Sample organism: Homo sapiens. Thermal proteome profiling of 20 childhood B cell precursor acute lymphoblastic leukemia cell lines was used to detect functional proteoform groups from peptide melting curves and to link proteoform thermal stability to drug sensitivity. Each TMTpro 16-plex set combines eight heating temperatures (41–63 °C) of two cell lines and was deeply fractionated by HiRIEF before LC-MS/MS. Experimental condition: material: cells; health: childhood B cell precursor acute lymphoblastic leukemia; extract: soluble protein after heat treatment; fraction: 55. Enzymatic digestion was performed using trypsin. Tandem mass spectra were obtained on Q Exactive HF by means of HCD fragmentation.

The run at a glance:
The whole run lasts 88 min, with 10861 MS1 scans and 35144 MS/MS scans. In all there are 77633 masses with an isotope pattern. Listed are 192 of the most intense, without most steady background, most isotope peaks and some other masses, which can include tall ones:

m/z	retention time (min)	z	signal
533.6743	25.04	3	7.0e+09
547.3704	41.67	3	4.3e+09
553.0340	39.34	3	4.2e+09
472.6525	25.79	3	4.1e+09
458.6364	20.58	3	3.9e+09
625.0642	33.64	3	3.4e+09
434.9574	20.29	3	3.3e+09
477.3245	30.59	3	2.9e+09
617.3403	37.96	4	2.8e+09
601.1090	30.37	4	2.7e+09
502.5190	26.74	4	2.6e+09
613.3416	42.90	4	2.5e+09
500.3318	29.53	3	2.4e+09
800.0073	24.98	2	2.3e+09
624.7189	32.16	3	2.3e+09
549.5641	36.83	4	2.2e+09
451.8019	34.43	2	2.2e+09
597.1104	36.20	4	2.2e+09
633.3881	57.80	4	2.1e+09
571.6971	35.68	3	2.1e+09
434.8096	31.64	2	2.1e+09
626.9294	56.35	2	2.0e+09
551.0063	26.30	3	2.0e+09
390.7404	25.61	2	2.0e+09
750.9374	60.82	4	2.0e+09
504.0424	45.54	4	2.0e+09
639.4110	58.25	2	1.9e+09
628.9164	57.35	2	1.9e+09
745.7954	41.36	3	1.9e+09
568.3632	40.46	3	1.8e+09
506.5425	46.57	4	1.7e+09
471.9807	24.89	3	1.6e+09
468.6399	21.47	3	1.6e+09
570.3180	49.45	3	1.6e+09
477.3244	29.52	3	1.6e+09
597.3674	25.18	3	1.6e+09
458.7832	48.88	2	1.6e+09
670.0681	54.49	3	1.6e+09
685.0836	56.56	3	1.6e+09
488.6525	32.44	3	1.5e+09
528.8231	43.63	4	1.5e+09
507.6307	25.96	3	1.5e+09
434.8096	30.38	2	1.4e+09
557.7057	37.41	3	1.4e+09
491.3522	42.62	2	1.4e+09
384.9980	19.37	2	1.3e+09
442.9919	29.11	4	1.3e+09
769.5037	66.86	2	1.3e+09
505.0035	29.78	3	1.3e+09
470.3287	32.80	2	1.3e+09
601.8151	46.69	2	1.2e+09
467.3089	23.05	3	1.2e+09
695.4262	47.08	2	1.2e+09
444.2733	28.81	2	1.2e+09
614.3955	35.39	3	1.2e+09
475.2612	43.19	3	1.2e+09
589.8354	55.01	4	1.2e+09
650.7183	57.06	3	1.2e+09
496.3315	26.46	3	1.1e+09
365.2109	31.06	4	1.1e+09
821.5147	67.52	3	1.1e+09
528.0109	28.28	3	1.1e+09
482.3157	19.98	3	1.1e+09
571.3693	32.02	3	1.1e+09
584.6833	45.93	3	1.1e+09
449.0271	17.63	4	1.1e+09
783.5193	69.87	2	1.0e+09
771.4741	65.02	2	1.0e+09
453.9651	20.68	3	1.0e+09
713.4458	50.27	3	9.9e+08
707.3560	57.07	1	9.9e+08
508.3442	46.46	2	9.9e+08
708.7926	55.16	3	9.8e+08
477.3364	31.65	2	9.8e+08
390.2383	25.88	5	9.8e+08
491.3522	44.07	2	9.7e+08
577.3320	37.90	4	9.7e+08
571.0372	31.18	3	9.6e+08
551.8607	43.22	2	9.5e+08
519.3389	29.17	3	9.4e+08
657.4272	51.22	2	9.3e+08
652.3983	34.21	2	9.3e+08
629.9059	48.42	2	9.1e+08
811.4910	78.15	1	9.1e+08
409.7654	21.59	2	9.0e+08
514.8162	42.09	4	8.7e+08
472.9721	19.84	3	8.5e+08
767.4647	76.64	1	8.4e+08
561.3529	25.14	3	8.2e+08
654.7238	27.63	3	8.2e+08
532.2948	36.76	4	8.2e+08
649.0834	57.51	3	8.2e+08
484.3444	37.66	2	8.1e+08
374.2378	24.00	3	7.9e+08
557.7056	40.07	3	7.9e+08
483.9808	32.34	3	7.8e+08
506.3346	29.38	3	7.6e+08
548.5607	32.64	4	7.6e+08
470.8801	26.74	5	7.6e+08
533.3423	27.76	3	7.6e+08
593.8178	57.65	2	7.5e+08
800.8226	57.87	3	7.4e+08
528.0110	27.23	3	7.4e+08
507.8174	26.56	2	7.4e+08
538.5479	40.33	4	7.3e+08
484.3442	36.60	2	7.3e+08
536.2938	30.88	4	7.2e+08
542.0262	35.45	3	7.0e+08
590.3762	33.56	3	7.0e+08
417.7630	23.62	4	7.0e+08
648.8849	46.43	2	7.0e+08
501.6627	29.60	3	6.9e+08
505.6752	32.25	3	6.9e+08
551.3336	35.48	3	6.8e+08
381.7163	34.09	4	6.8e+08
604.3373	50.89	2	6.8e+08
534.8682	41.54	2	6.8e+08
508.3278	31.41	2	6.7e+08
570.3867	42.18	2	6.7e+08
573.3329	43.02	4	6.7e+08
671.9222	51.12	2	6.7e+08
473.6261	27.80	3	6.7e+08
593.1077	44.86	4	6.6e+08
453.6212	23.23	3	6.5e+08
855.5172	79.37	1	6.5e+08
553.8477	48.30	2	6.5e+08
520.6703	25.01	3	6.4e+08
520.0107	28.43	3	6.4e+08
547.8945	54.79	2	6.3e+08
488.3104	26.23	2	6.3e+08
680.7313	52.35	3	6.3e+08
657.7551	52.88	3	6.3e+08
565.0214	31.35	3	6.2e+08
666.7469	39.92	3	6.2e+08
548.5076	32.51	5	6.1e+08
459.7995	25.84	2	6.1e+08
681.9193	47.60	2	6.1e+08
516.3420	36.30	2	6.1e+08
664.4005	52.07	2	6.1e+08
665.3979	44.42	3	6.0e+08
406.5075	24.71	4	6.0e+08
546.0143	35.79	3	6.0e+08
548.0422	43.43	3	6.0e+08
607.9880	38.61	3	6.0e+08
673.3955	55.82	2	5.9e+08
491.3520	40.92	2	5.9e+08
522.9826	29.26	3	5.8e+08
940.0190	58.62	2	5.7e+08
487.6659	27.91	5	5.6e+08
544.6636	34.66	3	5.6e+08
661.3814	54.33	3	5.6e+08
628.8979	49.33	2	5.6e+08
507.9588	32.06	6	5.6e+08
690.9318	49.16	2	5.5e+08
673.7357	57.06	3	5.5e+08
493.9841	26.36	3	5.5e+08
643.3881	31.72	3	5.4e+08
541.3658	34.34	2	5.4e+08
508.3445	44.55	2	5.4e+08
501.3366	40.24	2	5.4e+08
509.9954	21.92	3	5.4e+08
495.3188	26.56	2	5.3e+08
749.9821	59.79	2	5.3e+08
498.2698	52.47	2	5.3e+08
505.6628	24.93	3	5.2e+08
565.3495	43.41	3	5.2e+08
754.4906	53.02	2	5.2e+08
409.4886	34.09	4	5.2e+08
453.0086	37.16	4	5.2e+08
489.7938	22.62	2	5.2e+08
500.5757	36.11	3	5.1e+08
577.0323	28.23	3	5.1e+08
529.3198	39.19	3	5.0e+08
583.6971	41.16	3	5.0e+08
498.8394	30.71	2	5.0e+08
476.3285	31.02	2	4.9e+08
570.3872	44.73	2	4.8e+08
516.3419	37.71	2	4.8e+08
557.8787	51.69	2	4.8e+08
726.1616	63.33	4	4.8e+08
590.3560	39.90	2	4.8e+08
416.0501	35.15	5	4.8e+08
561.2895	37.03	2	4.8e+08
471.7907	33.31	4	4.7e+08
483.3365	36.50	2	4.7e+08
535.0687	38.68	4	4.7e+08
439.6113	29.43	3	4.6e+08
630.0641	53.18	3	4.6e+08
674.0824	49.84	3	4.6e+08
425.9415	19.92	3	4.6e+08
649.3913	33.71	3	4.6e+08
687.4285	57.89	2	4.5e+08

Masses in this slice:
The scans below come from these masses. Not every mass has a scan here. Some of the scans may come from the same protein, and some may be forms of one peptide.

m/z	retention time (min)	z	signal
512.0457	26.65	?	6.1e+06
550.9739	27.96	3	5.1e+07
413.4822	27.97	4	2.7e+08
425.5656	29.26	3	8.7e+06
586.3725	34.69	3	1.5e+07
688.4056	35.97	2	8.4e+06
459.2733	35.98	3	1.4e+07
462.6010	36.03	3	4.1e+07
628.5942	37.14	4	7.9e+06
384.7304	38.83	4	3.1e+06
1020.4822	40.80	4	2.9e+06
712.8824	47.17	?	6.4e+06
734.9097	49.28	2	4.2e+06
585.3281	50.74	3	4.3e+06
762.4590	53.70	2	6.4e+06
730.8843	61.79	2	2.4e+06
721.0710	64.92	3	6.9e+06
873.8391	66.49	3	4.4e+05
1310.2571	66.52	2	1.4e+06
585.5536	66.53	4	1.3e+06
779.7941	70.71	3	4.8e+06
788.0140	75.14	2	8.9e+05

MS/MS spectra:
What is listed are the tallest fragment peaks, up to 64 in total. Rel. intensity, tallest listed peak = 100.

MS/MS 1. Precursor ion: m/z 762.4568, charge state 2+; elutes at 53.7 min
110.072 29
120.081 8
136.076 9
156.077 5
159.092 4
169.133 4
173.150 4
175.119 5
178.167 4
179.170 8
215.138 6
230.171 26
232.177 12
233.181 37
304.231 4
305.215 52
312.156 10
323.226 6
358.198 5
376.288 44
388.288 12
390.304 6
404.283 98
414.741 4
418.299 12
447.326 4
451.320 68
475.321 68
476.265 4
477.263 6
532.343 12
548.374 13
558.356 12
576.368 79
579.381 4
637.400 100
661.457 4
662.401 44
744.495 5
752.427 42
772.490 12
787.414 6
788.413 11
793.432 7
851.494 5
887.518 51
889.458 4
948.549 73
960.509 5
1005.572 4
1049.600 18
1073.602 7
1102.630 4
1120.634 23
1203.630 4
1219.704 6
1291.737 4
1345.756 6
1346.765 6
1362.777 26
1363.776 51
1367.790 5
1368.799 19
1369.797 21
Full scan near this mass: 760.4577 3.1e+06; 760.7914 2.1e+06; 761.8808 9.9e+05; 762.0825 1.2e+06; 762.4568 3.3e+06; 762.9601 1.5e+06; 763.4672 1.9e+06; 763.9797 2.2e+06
Assigned peaks:
y(1) +K(+304.21)	451.32
y(2) +W	637.40
y(3) +D	752.43
y(4) +V	851.49
y(5) +P	948.55
y(6) +T	1049.60
y(7) +A	1120.63
b(1) +(+304.21)-V	404.28
b(2) +A	475.32
b(3) +T	576.37
b(5) +PV	772.49
b(6) +D	887.52
b(7) +W	1073.60
y(7)-H2O	1102.63
b(3)-H2O	558.36
a(1)	376.29
a(2)	447.33
a(3)	548.37
a(5)	744.50
int(PVD)	312.16
imm W	159.09
whole tag	305.22
Peptide call: (+304.21)-VATPVDWK(+304.21), 0.99

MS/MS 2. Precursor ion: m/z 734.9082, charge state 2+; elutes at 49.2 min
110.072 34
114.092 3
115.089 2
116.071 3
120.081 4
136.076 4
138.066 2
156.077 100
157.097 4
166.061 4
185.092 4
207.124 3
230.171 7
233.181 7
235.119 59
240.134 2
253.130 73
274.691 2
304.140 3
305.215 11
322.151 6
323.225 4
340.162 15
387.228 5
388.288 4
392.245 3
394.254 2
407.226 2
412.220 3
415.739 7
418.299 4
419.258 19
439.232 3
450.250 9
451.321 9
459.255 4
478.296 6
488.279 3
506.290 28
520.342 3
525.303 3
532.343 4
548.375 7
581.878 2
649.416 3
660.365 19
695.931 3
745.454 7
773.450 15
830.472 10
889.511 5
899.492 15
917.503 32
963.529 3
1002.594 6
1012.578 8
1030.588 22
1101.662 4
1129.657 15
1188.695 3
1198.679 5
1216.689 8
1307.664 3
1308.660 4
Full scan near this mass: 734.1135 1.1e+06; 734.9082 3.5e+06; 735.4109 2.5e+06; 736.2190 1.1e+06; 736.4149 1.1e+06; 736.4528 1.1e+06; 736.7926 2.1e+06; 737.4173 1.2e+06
Assigned peaks:
y(1) +H	156.08
y(2) +P	253.13
y(3) +S	340.16
y(4) +V	439.23
y(10)	963.53
b(1) +(+304.21)-N	419.26
b(2) +S	506.29
b(4) +PG	660.37
b(5) +L	773.45
b(6) +G	830.47
b(7) +S	917.50
b(8) +L	1030.59
b(9) +V	1129.66
b(10) +S	1216.69
y(1)-H2O	138.07
y(2)-H2O	235.12
y(3)-H2O	322.15
b(2)-H2O	488.28
b(7)-H2O	899.49
b(8)-H2O	1012.58
b(10)-H2O	1198.68
a(2)	478.30
a(5)	745.45
a(7)	889.51
a(8)	1002.59
a(9)	1101.66
a(10)	1188.70
int(SP-CO)	157.10
int(SP)	185.09
int(PGLGS)	412.22
int(PGLGSL)	525.30
imm H	110.07
whole tag	305.22
Peptide call: (+304.21)-NSPGLGSLVSPH, 0.99

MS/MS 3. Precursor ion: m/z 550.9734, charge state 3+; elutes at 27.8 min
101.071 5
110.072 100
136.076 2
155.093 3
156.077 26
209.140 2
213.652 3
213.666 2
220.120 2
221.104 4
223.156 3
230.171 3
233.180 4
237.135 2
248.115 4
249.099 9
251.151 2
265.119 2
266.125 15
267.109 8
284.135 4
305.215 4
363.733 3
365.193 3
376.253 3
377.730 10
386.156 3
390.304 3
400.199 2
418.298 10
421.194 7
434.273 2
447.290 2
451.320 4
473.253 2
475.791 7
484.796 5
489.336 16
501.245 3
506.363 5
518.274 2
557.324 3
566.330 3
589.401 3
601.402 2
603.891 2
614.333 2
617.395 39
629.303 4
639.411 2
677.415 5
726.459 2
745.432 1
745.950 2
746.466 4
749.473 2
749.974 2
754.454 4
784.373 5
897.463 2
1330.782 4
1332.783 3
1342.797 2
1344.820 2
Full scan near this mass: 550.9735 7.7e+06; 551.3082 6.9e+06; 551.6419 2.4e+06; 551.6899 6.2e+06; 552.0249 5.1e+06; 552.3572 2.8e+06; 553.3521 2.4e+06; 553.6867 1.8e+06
Assigned peaks:
y(1) +H	156.08
y(2) +Q	284.14
y(3) +H	421.19
y(6) +TYV	784.37
y(7) +I	897.46
b(1) +(+304.21)-L	418.30
b(2) +A	489.34
b(3) +Q	617.40
b(4) +H	754.45
b(4)(2+)	377.73
b(5)(2+) +I	434.27
b(6)(2+) +T	484.80
b(7)(2+) +Y	566.33
y(2)-H2O	266.13
y(2)-NH3	267.11
b(6)-H2O(2+)	475.79
b(7)-H2O(2+)	557.32
a(1)	390.30
a(3)	589.40
a(4)	726.46
int(VH-CO)	209.14
int(HI-CO)	223.16
int(VH)	237.14
int(HI)	251.15
int(TY)	265.12
int(VHQ)	365.19
int(YVH)	400.20
int(TYVH)	501.25
imm Q	101.07
imm H	110.07
imm Y	136.08
whole tag	305.22
Peptide call: (+304.21)-LAQHITYVHQH, 0.99

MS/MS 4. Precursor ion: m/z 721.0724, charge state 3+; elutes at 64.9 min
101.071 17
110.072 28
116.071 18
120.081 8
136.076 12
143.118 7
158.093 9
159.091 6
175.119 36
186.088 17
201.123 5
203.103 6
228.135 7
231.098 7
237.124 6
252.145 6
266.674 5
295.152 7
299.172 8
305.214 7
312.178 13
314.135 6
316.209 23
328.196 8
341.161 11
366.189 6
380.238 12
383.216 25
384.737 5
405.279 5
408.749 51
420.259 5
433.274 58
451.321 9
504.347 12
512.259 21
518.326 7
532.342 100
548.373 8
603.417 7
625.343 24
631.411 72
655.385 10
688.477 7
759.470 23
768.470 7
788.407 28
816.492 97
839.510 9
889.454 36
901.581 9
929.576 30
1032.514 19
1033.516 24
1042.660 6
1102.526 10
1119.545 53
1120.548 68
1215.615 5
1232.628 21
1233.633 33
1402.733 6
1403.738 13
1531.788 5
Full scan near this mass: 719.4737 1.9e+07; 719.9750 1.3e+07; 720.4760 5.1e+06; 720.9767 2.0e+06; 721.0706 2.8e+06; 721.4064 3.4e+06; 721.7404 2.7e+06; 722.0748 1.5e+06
Assigned peaks:
y(1) +R	175.12
y(2) +H	312.18
y(3) +A	383.22
y(4) +E	512.26
y(5) +L	625.34
y(6) +Y	788.41
y(7) +T	889.45
y(8) +E(+14.02)	1032.51
y(9) +S	1119.55
y(10) +L	1232.63
y(12) +GL	1402.73
b(1) +(+304.21)-Q	433.27
b(2) +V	532.34
b(3) +V	631.41
b(4) +Q	759.47
b(5) +G	816.49
b(6) +L	929.58
b(7) +L	1042.66
y(1)-NH3	158.09
y(2)-NH3	295.15
y(3)-NH3	366.19
y(9)-NH3	1102.53
a(1)	405.28
a(2)	504.35
a(3)	603.42
a(6)	901.58
int(QG)	186.09
int(LS)	201.12
int(SE(+14.02)-CO)	203.10
int(VQ)	228.14
int(SE(+14.02))	231.10
int(QGL)	299.17
imm Q	101.07
imm H	110.07
imm Y	136.08
whole tag	305.21
y(8) M+1	1033.52
y(9) M+1	1120.55
Peptide call: (+304.21)-QVVQGLLSE(+14.02)TYLEAHR, 0.90

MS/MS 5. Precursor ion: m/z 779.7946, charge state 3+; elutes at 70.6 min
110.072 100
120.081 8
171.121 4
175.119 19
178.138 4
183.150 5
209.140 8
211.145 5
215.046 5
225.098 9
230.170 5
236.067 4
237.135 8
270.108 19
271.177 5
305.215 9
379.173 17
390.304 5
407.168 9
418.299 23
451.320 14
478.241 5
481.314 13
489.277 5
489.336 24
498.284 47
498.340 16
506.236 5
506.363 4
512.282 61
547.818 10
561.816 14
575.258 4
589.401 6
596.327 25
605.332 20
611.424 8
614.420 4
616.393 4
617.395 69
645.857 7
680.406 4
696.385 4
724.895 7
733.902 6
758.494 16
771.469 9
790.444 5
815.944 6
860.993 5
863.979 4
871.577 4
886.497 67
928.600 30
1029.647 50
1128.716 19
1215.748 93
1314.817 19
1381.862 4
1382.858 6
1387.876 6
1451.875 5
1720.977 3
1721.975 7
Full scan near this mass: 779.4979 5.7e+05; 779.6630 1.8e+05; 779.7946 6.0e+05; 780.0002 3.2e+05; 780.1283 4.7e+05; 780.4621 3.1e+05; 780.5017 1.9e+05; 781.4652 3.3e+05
Assigned peaks:
y(1) +R	175.12
y(4) +PIL	498.34
y(5) +L	611.42
y(6) +F	758.49
y(7) +I	871.58
y(8) +G	928.60
y(9) +T	1029.65
y(10) +V	1128.72
y(11) +S	1215.75
y(12) +V	1314.82
y(13) +H	1451.88
y(16) +PGD	1720.98
y(16)(2+)	860.99
b(1) +(+304.21)-I	418.30
b(2) +A	489.34
b(3) +Q	617.40
b(5) +PG	771.47
b(6) +D	886.50
b(7)(2+) +H	512.28
b(8)(2+) +V	561.82
b(9)(2+) +S	605.33
b(12)(2+) +VTG	733.90
b(13)(2+) +I	790.44
b(14)(2+) +F	863.98
y(2)-NH3	271.18
y(4)-NH3	481.31
b(9)-H2O(2+)	596.33
b(10)-H2O(2+)	645.86
b(11)-H2O(2+)	696.39
b(12)-H2O(2+)	724.90
a(1)	390.30
a(3)	589.40
int(LP-CO)	183.15
int(HV-CO)	209.14
int(LP)	211.15
int(HV)	237.14
int(PGD)	270.11
int(PGDH)	407.17
int(PGDHV)	506.24
imm H	110.07
imm F	120.08
whole tag	305.22
Peptide call: (+304.21)-IAQPGDHVSVTGIFLPILR, 0.99

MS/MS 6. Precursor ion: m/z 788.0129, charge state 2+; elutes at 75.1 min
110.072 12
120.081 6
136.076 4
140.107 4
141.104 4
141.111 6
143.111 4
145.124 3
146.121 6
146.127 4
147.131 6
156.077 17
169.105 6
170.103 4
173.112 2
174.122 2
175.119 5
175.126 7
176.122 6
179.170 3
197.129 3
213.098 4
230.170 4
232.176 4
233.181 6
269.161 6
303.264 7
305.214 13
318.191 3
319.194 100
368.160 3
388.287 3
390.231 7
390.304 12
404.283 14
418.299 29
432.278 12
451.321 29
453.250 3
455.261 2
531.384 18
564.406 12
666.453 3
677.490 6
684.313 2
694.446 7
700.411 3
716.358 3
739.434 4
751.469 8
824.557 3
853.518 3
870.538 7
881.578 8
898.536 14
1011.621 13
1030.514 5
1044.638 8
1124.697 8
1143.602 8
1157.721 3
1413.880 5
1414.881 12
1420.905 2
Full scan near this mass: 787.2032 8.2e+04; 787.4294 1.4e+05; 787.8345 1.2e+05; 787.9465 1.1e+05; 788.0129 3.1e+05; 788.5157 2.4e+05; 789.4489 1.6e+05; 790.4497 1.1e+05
Assigned peaks:
y(1) +K(+304.21)	451.32
y(2) +I	564.41
y(3) +L	677.49
y(4) +F	824.56
y(5) +G	881.58
y(6) +Y	1044.64
y(7) +L	1157.72
b(1) +(+304.21)-L	418.30
b(2) +L	531.38
b(3) +Y	694.45
b(4) +G	751.47
b(5) +F	898.54
b(6) +L	1011.62
b(7) +I	1124.70
a(1)	390.30
a(3)	666.45
a(5)	870.54
int(YGF)	368.16
imm F	120.08
imm Y	136.08
whole tag	305.21
Peptide call: (+304.21)-LLYGFLIK(+304.21), 0.99

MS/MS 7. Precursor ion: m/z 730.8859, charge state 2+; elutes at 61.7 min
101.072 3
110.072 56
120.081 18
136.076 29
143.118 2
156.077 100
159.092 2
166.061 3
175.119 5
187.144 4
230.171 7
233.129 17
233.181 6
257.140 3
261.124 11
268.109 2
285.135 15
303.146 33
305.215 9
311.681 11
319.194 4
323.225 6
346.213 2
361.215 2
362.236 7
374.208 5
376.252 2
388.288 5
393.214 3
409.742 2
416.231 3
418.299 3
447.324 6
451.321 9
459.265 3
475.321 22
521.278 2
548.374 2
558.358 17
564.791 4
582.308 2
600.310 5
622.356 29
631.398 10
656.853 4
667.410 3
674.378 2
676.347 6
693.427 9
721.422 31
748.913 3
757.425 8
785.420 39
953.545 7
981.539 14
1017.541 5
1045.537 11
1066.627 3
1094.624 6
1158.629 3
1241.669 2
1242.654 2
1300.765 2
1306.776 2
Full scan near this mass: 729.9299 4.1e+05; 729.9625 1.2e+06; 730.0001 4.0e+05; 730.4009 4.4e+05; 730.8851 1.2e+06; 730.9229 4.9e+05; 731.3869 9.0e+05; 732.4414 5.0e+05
Assigned peaks:
y(1) +H	156.08
y(2) +F	303.15
y(3) +I	416.23
y(5) +PY	676.35
b(1) +(+304.21)-G	362.24
b(2) +L	475.32
b(3) +M(+15.99)	622.36
b(4) +Y	785.42
b(6) +PY	1045.54
b(7) +I	1158.63
y(2)-H2O	285.14
b(3)-CH4SO	558.36
b(4)-CH4SO	721.42
b(6)-CH4SO	981.54
b(7)-CH4SO	1094.62
a(2)	447.32
a(4)	757.43
a(6)	1017.54
int(YP-CO)	233.13
int(YP)	261.12
int(PYI)	374.21
int(PYIF)	521.28
imm H	110.07
imm F	120.08
imm Y	136.08
whole tag	305.22
Peptide call: (+304.21)-GLM(+15.99)YPYIFH, 0.99

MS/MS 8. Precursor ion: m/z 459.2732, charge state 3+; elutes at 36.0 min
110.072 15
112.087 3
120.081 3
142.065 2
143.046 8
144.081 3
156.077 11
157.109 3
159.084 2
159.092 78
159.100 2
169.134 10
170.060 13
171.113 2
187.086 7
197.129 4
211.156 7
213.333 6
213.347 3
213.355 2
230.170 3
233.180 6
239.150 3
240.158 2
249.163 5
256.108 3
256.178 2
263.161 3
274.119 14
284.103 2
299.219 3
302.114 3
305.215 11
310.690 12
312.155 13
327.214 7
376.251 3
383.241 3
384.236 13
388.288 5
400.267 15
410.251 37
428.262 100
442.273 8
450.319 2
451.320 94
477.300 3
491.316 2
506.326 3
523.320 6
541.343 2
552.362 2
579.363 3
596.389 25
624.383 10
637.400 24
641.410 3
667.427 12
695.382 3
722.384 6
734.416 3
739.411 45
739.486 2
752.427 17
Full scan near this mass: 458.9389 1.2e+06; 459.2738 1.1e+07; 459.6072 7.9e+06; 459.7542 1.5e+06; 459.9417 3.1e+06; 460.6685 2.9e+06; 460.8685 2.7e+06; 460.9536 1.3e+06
Relative to scan 1, the neutral mass is about 148.10 Da lighter. Recurring here: scan 1's y(1), y(2) and y(3). Shifted by that mass: that scan's b(1) to 256.18 (b(2) here), b(2) to 327.21 (b(3) here), b(3) to 428.26 (b(4) here), b(5) to 624.38 (b(6) here), b(6) to 739.41 (b(7) here).
Assigned peaks:
y(1) +K(+304.21)	451.32
y(2) +W	637.40
y(3) +D	752.43
b(2) +RV	256.18
b(3) +A	327.21
b(4) +T	428.26
b(5)(2+) +P	263.16
b(6) +V	624.38
b(7) +D	739.41
y(2)-NH3(2+)	310.69
y(3)-H2O	734.42
b(2)-NH3	239.15
b(2)-NH3(2+)	120.08
b(4)-H2O	410.25
b(7)-NH3	722.38
a(3)	299.22
a(4)	400.27
a(6)	596.39
int(PV-CO)	169.13
int(VA)	171.11
int(PV)	197.13
int(DW-CO)	274.12
int(DW)	302.11
int(PVD)	312.16
imm R-NH3	112.09
imm W	159.09
whole tag	305.22
Peptide call: RVATPVDWK(+304.21), 0.99

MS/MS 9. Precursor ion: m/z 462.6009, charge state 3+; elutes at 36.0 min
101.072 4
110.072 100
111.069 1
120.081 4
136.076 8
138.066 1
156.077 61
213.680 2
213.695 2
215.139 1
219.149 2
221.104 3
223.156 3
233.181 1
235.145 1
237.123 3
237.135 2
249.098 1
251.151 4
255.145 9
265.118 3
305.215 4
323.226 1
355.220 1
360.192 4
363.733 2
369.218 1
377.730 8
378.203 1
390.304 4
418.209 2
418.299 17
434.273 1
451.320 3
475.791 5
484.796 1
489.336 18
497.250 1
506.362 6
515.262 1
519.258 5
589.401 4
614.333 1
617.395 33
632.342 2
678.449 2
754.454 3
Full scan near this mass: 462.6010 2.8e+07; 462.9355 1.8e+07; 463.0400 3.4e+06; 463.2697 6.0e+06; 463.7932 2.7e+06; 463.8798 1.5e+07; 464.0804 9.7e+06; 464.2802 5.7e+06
Compared with scan 3, this peptide measures about 265.12 Da lighter. Recurring here: that scan's b(1), b(2), b(3), b(4), b(4)(2+), b(5)(2+), b(6)(2+) and y(1). Moved by the same mass: that scan's y(6) to 519.26 (y(4) here), y(7) to 632.34 (y(5) here).
Assigned peaks:
y(1) +H	156.08
y(2) +V	255.15
y(3) +Y	418.21
y(4) +T	519.26
y(5) +I	632.34
b(1) +(+304.21)-L	418.30
b(2) +A	489.34
b(3) +Q	617.40
b(4) +H	754.45
b(4)(2+)	377.73
b(5)(2+) +I	434.27
b(6)(2+) +T	484.80
y(1)-H2O	138.07
y(2)-H2O	237.14
y(5)-H2O	614.33
b(4)-NH3(2+)	369.22
b(6)-H2O(2+)	475.79
a(1)	390.30
a(3)	589.40
int(IT)	215.14
int(HI-CO)	223.16
int(TY-CO)	237.12
int(HI)	251.15
int(TY)	265.12
int(ITY-H2O)	360.19
int(ITY)	378.20
int(HITY)	515.26
imm Q	101.07
imm H	110.07
imm Y	136.08
whole tag	305.22
Peptide call: (+304.21)-LAQHITYVH, 0.99

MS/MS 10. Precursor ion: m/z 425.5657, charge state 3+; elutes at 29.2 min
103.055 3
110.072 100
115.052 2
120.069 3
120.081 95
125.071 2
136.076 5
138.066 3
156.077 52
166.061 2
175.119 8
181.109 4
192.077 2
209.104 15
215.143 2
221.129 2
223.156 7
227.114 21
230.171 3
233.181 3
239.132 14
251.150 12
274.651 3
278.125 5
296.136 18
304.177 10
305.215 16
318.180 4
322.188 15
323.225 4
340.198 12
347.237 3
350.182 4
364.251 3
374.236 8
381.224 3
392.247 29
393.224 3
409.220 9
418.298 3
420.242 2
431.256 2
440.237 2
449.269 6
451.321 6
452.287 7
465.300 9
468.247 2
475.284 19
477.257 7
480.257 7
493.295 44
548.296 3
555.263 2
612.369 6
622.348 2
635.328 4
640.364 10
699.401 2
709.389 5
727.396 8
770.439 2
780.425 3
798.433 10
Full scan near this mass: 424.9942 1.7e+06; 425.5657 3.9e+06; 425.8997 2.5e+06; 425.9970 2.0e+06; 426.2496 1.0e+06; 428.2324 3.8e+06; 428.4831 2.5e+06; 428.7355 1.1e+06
Assigned peaks:
y(1) +H	156.08
y(2) +A	227.11
y(3) +L	340.20
y(4) +H	477.26
y(4)(2+)	239.13
y(5) +A	548.30
y(5)(2+)	274.65
y(6) +S	635.33
b(1) +(+304.21)-S	392.25
b(2) +T	493.30
b(3) +F	640.36
b(4) +S	727.40
b(5) +A	798.43
b(6)(2+) +H	468.25
y(1)-H2O	138.07
y(2)-H2O	209.10
y(3)-H2O	322.19
b(2)-H2O	475.28
b(3)-H2O	622.35
b(4)-H2O	709.39
b(5)-H2O	780.43
a(1)	364.25
a(2)	465.30
a(3)	612.37
a(4)	699.40
a(5)	770.44
int(HL-CO)	223.16
int(HL)	251.15
int(SAH-H2O)	278.13
int(SAH)	296.14
int(AHLA)	393.22
int(SAHL)	409.22
imm H	110.07
imm F	120.08
whole tag	305.22
Peptide call: (+304.21)-STFSAHLAH, 0.99

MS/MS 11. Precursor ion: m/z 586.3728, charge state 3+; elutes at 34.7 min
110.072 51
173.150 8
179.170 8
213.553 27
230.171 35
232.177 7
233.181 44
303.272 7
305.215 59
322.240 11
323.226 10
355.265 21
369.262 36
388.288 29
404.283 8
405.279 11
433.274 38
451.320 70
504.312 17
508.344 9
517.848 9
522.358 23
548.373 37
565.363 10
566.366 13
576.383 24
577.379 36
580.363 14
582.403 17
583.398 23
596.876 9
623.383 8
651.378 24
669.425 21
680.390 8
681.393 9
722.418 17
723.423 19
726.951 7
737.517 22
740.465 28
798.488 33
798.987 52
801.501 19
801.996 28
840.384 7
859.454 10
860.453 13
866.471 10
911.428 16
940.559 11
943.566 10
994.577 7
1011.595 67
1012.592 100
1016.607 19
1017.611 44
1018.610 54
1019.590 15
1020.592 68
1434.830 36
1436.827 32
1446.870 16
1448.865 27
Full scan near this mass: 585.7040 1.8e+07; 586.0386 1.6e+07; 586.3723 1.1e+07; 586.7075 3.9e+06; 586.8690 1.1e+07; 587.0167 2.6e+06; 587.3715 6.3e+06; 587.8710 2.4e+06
Assigned peaks: nothing assigned
Peptide call: no confident match

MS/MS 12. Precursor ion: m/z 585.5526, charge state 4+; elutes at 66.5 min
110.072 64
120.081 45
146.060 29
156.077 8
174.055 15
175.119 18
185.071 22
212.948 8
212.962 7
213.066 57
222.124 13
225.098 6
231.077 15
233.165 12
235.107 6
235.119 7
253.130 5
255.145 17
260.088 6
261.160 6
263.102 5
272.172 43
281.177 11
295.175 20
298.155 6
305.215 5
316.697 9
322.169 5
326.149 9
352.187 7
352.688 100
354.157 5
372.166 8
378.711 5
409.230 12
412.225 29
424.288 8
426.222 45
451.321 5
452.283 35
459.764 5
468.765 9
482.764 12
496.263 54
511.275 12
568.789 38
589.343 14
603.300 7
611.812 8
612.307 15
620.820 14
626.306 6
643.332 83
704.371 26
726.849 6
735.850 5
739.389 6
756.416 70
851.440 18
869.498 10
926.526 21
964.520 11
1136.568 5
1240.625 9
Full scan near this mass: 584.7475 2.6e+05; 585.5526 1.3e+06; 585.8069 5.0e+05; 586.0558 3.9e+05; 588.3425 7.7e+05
Assigned peaks:
y(1) +R	175.12
y(2) +P	272.17
y(3) +H	409.23
y(4) +S	496.26
y(5) +F	643.33
y(5)(2+)	322.17
y(6) +L	756.42
y(6)(2+)	378.71
y(7) +I	869.50
y(8) +G	926.53
b(1) +(+304.21)-F	452.28
b(2) +H	589.34
b(2)(2+)	295.18
b(3) +D	704.37
b(3)(2+)	352.69
b(4) +F	851.44
b(4)(2+)	426.22
b(5) +L	964.52
b(5)(2+)	482.76
b(6)(2+) +G	511.28
b(7) +D	1136.57
b(7)(2+)	568.79
b(8)(2+) +S	612.31
b(10)(2+) +W(+3.99)G	735.85
y(2)-NH3	255.15
y(5)-NH3	626.31
y(6)-NH3	739.39
b(8)-H2O(2+)	603.30
b(10)-H2O(2+)	726.85
a(1)	424.29
int(SH)	225.10
int(FL-CO)	233.17
int(FS)	235.11
int(HP)	235.12
int(GDS)	260.09
int(FL)	261.16
int(DF)	263.10
int(FSH-H2O)	354.16
int(FSH)	372.17
imm H	110.07
imm F	120.08
whole tag	305.22
Peptide call: (+304.21)-FHDFLGDSW(+3.99)GILFSHPR, 0.90

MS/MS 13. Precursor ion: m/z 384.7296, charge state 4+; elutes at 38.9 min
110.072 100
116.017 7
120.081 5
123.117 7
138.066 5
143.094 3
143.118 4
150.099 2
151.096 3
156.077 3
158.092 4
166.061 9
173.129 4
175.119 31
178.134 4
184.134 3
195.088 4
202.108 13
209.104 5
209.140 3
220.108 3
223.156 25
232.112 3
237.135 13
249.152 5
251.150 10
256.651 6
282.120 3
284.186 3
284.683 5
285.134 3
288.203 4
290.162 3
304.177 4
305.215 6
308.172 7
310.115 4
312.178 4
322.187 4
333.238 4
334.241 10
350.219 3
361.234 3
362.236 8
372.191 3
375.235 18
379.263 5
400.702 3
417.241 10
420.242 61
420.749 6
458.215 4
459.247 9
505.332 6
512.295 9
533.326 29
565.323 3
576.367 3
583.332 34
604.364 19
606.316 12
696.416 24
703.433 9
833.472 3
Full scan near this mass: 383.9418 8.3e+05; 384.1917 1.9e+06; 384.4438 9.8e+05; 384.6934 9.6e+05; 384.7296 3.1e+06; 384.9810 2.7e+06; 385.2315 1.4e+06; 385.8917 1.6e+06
Assigned peaks:
y(1) +R	175.12
y(2) +L	288.20
y(3) +S	375.24
y(4) +H	512.30
y(4)(2+)	256.65
y(5) +A	583.33
y(6) +I	696.42
y(7) +H	833.47
y(7)(2+)	417.24
b(1) +(+304.21)-D	420.24
b(2) +L	533.33
b(3) +A	604.36
b(4) +V	703.43
b(5)(2+) +H	420.75
y(1)-NH3	158.09
y(5)-H2O	565.32
a(2)	505.33
a(3)	576.37
int(AH)	209.10
int(VH-CO)	209.14
int(HI-CO)	223.16
int(VH)	237.14
int(HI)	251.15
int(AVH)	308.17
int(HIA)	322.19
int(VHI)	350.22
int(HIAH)	459.25
imm H	110.07
whole tag	305.22
Peptide call: (+304.21)-DLAVHIAHSLR, 0.99

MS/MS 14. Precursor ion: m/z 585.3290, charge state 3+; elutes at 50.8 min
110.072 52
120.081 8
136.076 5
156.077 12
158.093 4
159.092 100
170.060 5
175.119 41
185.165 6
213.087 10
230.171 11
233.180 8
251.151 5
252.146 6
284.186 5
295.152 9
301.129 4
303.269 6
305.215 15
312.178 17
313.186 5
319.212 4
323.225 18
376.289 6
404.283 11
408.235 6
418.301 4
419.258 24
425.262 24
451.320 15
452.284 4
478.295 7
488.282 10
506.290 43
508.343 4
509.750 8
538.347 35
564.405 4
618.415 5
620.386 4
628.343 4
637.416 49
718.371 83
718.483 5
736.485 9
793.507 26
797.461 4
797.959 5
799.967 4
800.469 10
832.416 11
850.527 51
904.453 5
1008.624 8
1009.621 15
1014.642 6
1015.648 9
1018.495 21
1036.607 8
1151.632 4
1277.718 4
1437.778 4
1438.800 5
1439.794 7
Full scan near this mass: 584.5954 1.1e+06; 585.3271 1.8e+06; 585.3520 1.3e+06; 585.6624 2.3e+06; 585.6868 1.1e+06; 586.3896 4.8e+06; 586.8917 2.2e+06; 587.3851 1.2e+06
Assigned peaks:
y(1) +R	175.12
y(2) +H	312.18
y(3) +L	425.26
y(4) +I	538.35
y(5) +V	637.42
y(5)(2+)	319.21
y(6) +V	736.49
y(7) +G	793.51
y(8) +G	850.53
y(9) +W	1036.61
y(10) +D	1151.63
b(1) +(+304.21)-N	419.26
b(2) +S	506.29
b(4) +PD	718.37
b(5) +W	904.45
b(7) +GG	1018.50
y(1)-NH3	158.09
y(2)-NH3	295.15
y(3)-NH3	408.24
y(5)-NH3	620.39
b(2)-H2O	488.28
a(2)	478.30
int(PD)	213.09
int(LH)	251.15
int(WGG)	301.13
int(GGVV)	313.19
imm H	110.07
imm W	159.09
whole tag	305.22
Peptide call: (+304.21)-NSPDWGGVVILHR, 0.99

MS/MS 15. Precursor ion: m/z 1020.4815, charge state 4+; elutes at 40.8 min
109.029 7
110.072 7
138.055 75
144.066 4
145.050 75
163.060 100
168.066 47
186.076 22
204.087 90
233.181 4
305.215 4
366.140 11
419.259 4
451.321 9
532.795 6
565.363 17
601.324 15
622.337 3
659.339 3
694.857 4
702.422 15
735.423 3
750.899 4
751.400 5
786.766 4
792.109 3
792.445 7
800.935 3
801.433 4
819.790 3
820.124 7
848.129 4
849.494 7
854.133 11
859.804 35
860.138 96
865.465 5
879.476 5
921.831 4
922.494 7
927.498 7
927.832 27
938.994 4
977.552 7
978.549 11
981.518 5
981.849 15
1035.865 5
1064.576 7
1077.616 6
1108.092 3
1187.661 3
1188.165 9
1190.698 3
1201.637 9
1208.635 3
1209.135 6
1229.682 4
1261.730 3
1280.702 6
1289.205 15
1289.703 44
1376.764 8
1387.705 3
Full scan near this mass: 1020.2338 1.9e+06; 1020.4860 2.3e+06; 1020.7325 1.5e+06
Assigned peaks:
y(1) +K(+304.21)	451.32
y(2) +N	565.36
y(3) +H	702.42
y(4) +F	849.49
y(6) +GA	977.55
y(7) +S	1064.58
y(7)(2+)	532.80
y(8) +H	1201.64
y(8)(2+)	601.32
y(10) +AD	1387.71
y(11)(2+) +L	750.90
b(1) +(+304.21)-N	419.26
HexNAc fragment	138.06
HexNAc fragment	144.07
HexNAc-2H2O	168.07
HexNAc-H2O	186.08
HexNAc	204.09
HexHexNAc	366.14
Y0(3+)	792.11
Y1(3+)	859.80
Y2(3+)	927.50
Y3(3+)	981.52
Y0(2+)	1187.66
Y1(2+)	1289.21
imm H	110.07
whole tag	305.22
y(11)(2+) M+1	751.40
Y0(3+) M+1	792.45
Y1(3+) M+1	860.14
Y2(3+) M+1	927.83
y(6) M+1	978.55
Y3(3+) M+1	981.85
Y0(2+) M+1	1188.17
Y1(2+) M+1	1289.70
Peptide call: (+304.21)-N(+1702.58)ISGVVLADHSGAFHNK(+304.21) selected as M+2, 0.90

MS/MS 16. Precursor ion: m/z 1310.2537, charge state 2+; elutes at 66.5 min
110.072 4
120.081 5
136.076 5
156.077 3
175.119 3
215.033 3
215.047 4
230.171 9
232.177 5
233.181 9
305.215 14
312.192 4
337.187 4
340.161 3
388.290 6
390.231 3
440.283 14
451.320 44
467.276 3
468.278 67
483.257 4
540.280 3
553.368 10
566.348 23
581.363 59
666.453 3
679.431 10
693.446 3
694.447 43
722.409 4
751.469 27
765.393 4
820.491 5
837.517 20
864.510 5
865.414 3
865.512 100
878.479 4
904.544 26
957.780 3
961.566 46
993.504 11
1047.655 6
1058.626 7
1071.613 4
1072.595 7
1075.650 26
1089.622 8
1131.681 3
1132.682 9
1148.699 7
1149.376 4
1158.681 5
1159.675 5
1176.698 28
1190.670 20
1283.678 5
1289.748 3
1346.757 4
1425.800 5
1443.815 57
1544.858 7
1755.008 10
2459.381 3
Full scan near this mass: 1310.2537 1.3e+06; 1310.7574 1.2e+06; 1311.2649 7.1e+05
Assigned peaks:
y(1) +K(+304.21)	451.32
y(2) +D	566.35
y(3) +I	679.43
y(5) +PQ	904.54
y(6) +G	961.57
y(7) +Q	1089.62
y(8) +T	1190.67
y(9) +V	1289.75
y(10) +G	1346.76
y(11) +P	1443.82
y(11)(2+)	722.41
y(12) +T	1544.86
y(14) +PL	1755.01
b(1) +(+304.21)-Y	468.28
b(2) +I	581.36
b(3) +L	694.45
b(4) +G	751.47
b(5) +N	865.51
b(7) +PL	1075.65
b(8) +T	1176.70
y(7)-H2O	1071.61
y(7)-NH3	1072.60
y(11)-H2O	1425.80
b(7)-NH3	1058.63
b(8)-H2O	1158.68
b(8)-NH3	1159.68
a(1)	440.28
a(2)	553.37
a(3)	666.45
a(5)	837.52
a(7)	1047.66
a(8)	1148.70
int(PLT)	312.19
int(PGVTQ)	483.26
int(PGVTQG)	540.28
imm Y	136.08
whole tag	305.22
Peptide call: (+304.21)-YILGNPLTPGVTQGPQIDK(+304.21), 0.99

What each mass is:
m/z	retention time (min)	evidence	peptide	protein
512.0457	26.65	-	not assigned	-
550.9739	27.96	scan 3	(+304.21)-LAQHITYVHQH	MCM7
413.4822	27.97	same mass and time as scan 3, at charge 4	(+304.21)-LAQHITYVHQH	MCM7
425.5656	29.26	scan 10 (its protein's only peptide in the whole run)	(+304.21)-STFSAHLAH	NUBP1 (rests on one peptide)
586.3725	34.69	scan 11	not assigned	-
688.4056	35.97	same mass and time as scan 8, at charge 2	RVATPVDWK(+304.21)	PRDX6
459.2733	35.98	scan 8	RVATPVDWK(+304.21)	PRDX6
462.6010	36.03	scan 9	(+304.21)-LAQHITYVH	MCM7
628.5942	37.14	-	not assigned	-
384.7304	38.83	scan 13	(+304.21)-DLAVHIAHSLR	AARSD1
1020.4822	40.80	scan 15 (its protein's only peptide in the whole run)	(+304.21)-N(+1702.58)ISGVVLADHSGAFHNK(+304.21) selected as M+2	NCSTN (rests on one peptide)
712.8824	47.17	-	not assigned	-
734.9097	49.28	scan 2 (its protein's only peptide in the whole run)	(+304.21)-NSPGLGSLVSPH	RNF214 (rests on one peptide)
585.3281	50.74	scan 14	(+304.21)-NSPDWGGVVILHR	AARSD1
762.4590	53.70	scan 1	(+304.21)-VATPVDWK(+304.21)	PRDX6
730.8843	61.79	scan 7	(+304.21)-GLM(+15.99)YPYIFH	FAM120A
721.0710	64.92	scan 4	(+304.21)-QVVQGLLSE(+14.02)TYLEAHR	MCM7
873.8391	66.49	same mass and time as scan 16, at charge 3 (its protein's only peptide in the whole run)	(+304.21)-YILGNPLTPGVTQGPQIDK(+304.21)	ALDH1A1 (rests on one peptide)
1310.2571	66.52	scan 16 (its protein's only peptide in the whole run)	(+304.21)-YILGNPLTPGVTQGPQIDK(+304.21)	ALDH1A1 (rests on one peptide)
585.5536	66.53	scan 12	(+304.21)-FHDFLGDSW(+3.99)GILFSHPR	PRDX6
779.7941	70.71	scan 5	(+304.21)-IAQPGDHVSVTGIFLPILR	MCM7
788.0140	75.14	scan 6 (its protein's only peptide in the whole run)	(+304.21)-LLYGFLIK(+304.21)	NCSTN (rests on one peptide)

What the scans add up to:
- Scans 1, 8 and 12: 3 peptides of Peroxiredoxin-6 (PRDX6, P30041). These scans cover residues 25-41 and 174-182 of its 224 residues.
- Scans 3, 4, 5 and 9: 4 peptides of DNA replication licensing factor MCM7 (MCM7, P33993). These scans cover residues 264-282, 287-302 and 533-543 of its 719 residues.
- Scans 6 and 15: 2 peptides of Nicastrin (NCSTN, Q92542). These scans cover residues 435-451 and 521-528 of its 709 residues.
- Scans 13 and 14: 2 peptides of Alanyl-tRNA editing protein Aarsd1 (AARSD1, Q9BTE6). These scans cover residues 295-318 of its 412 residues.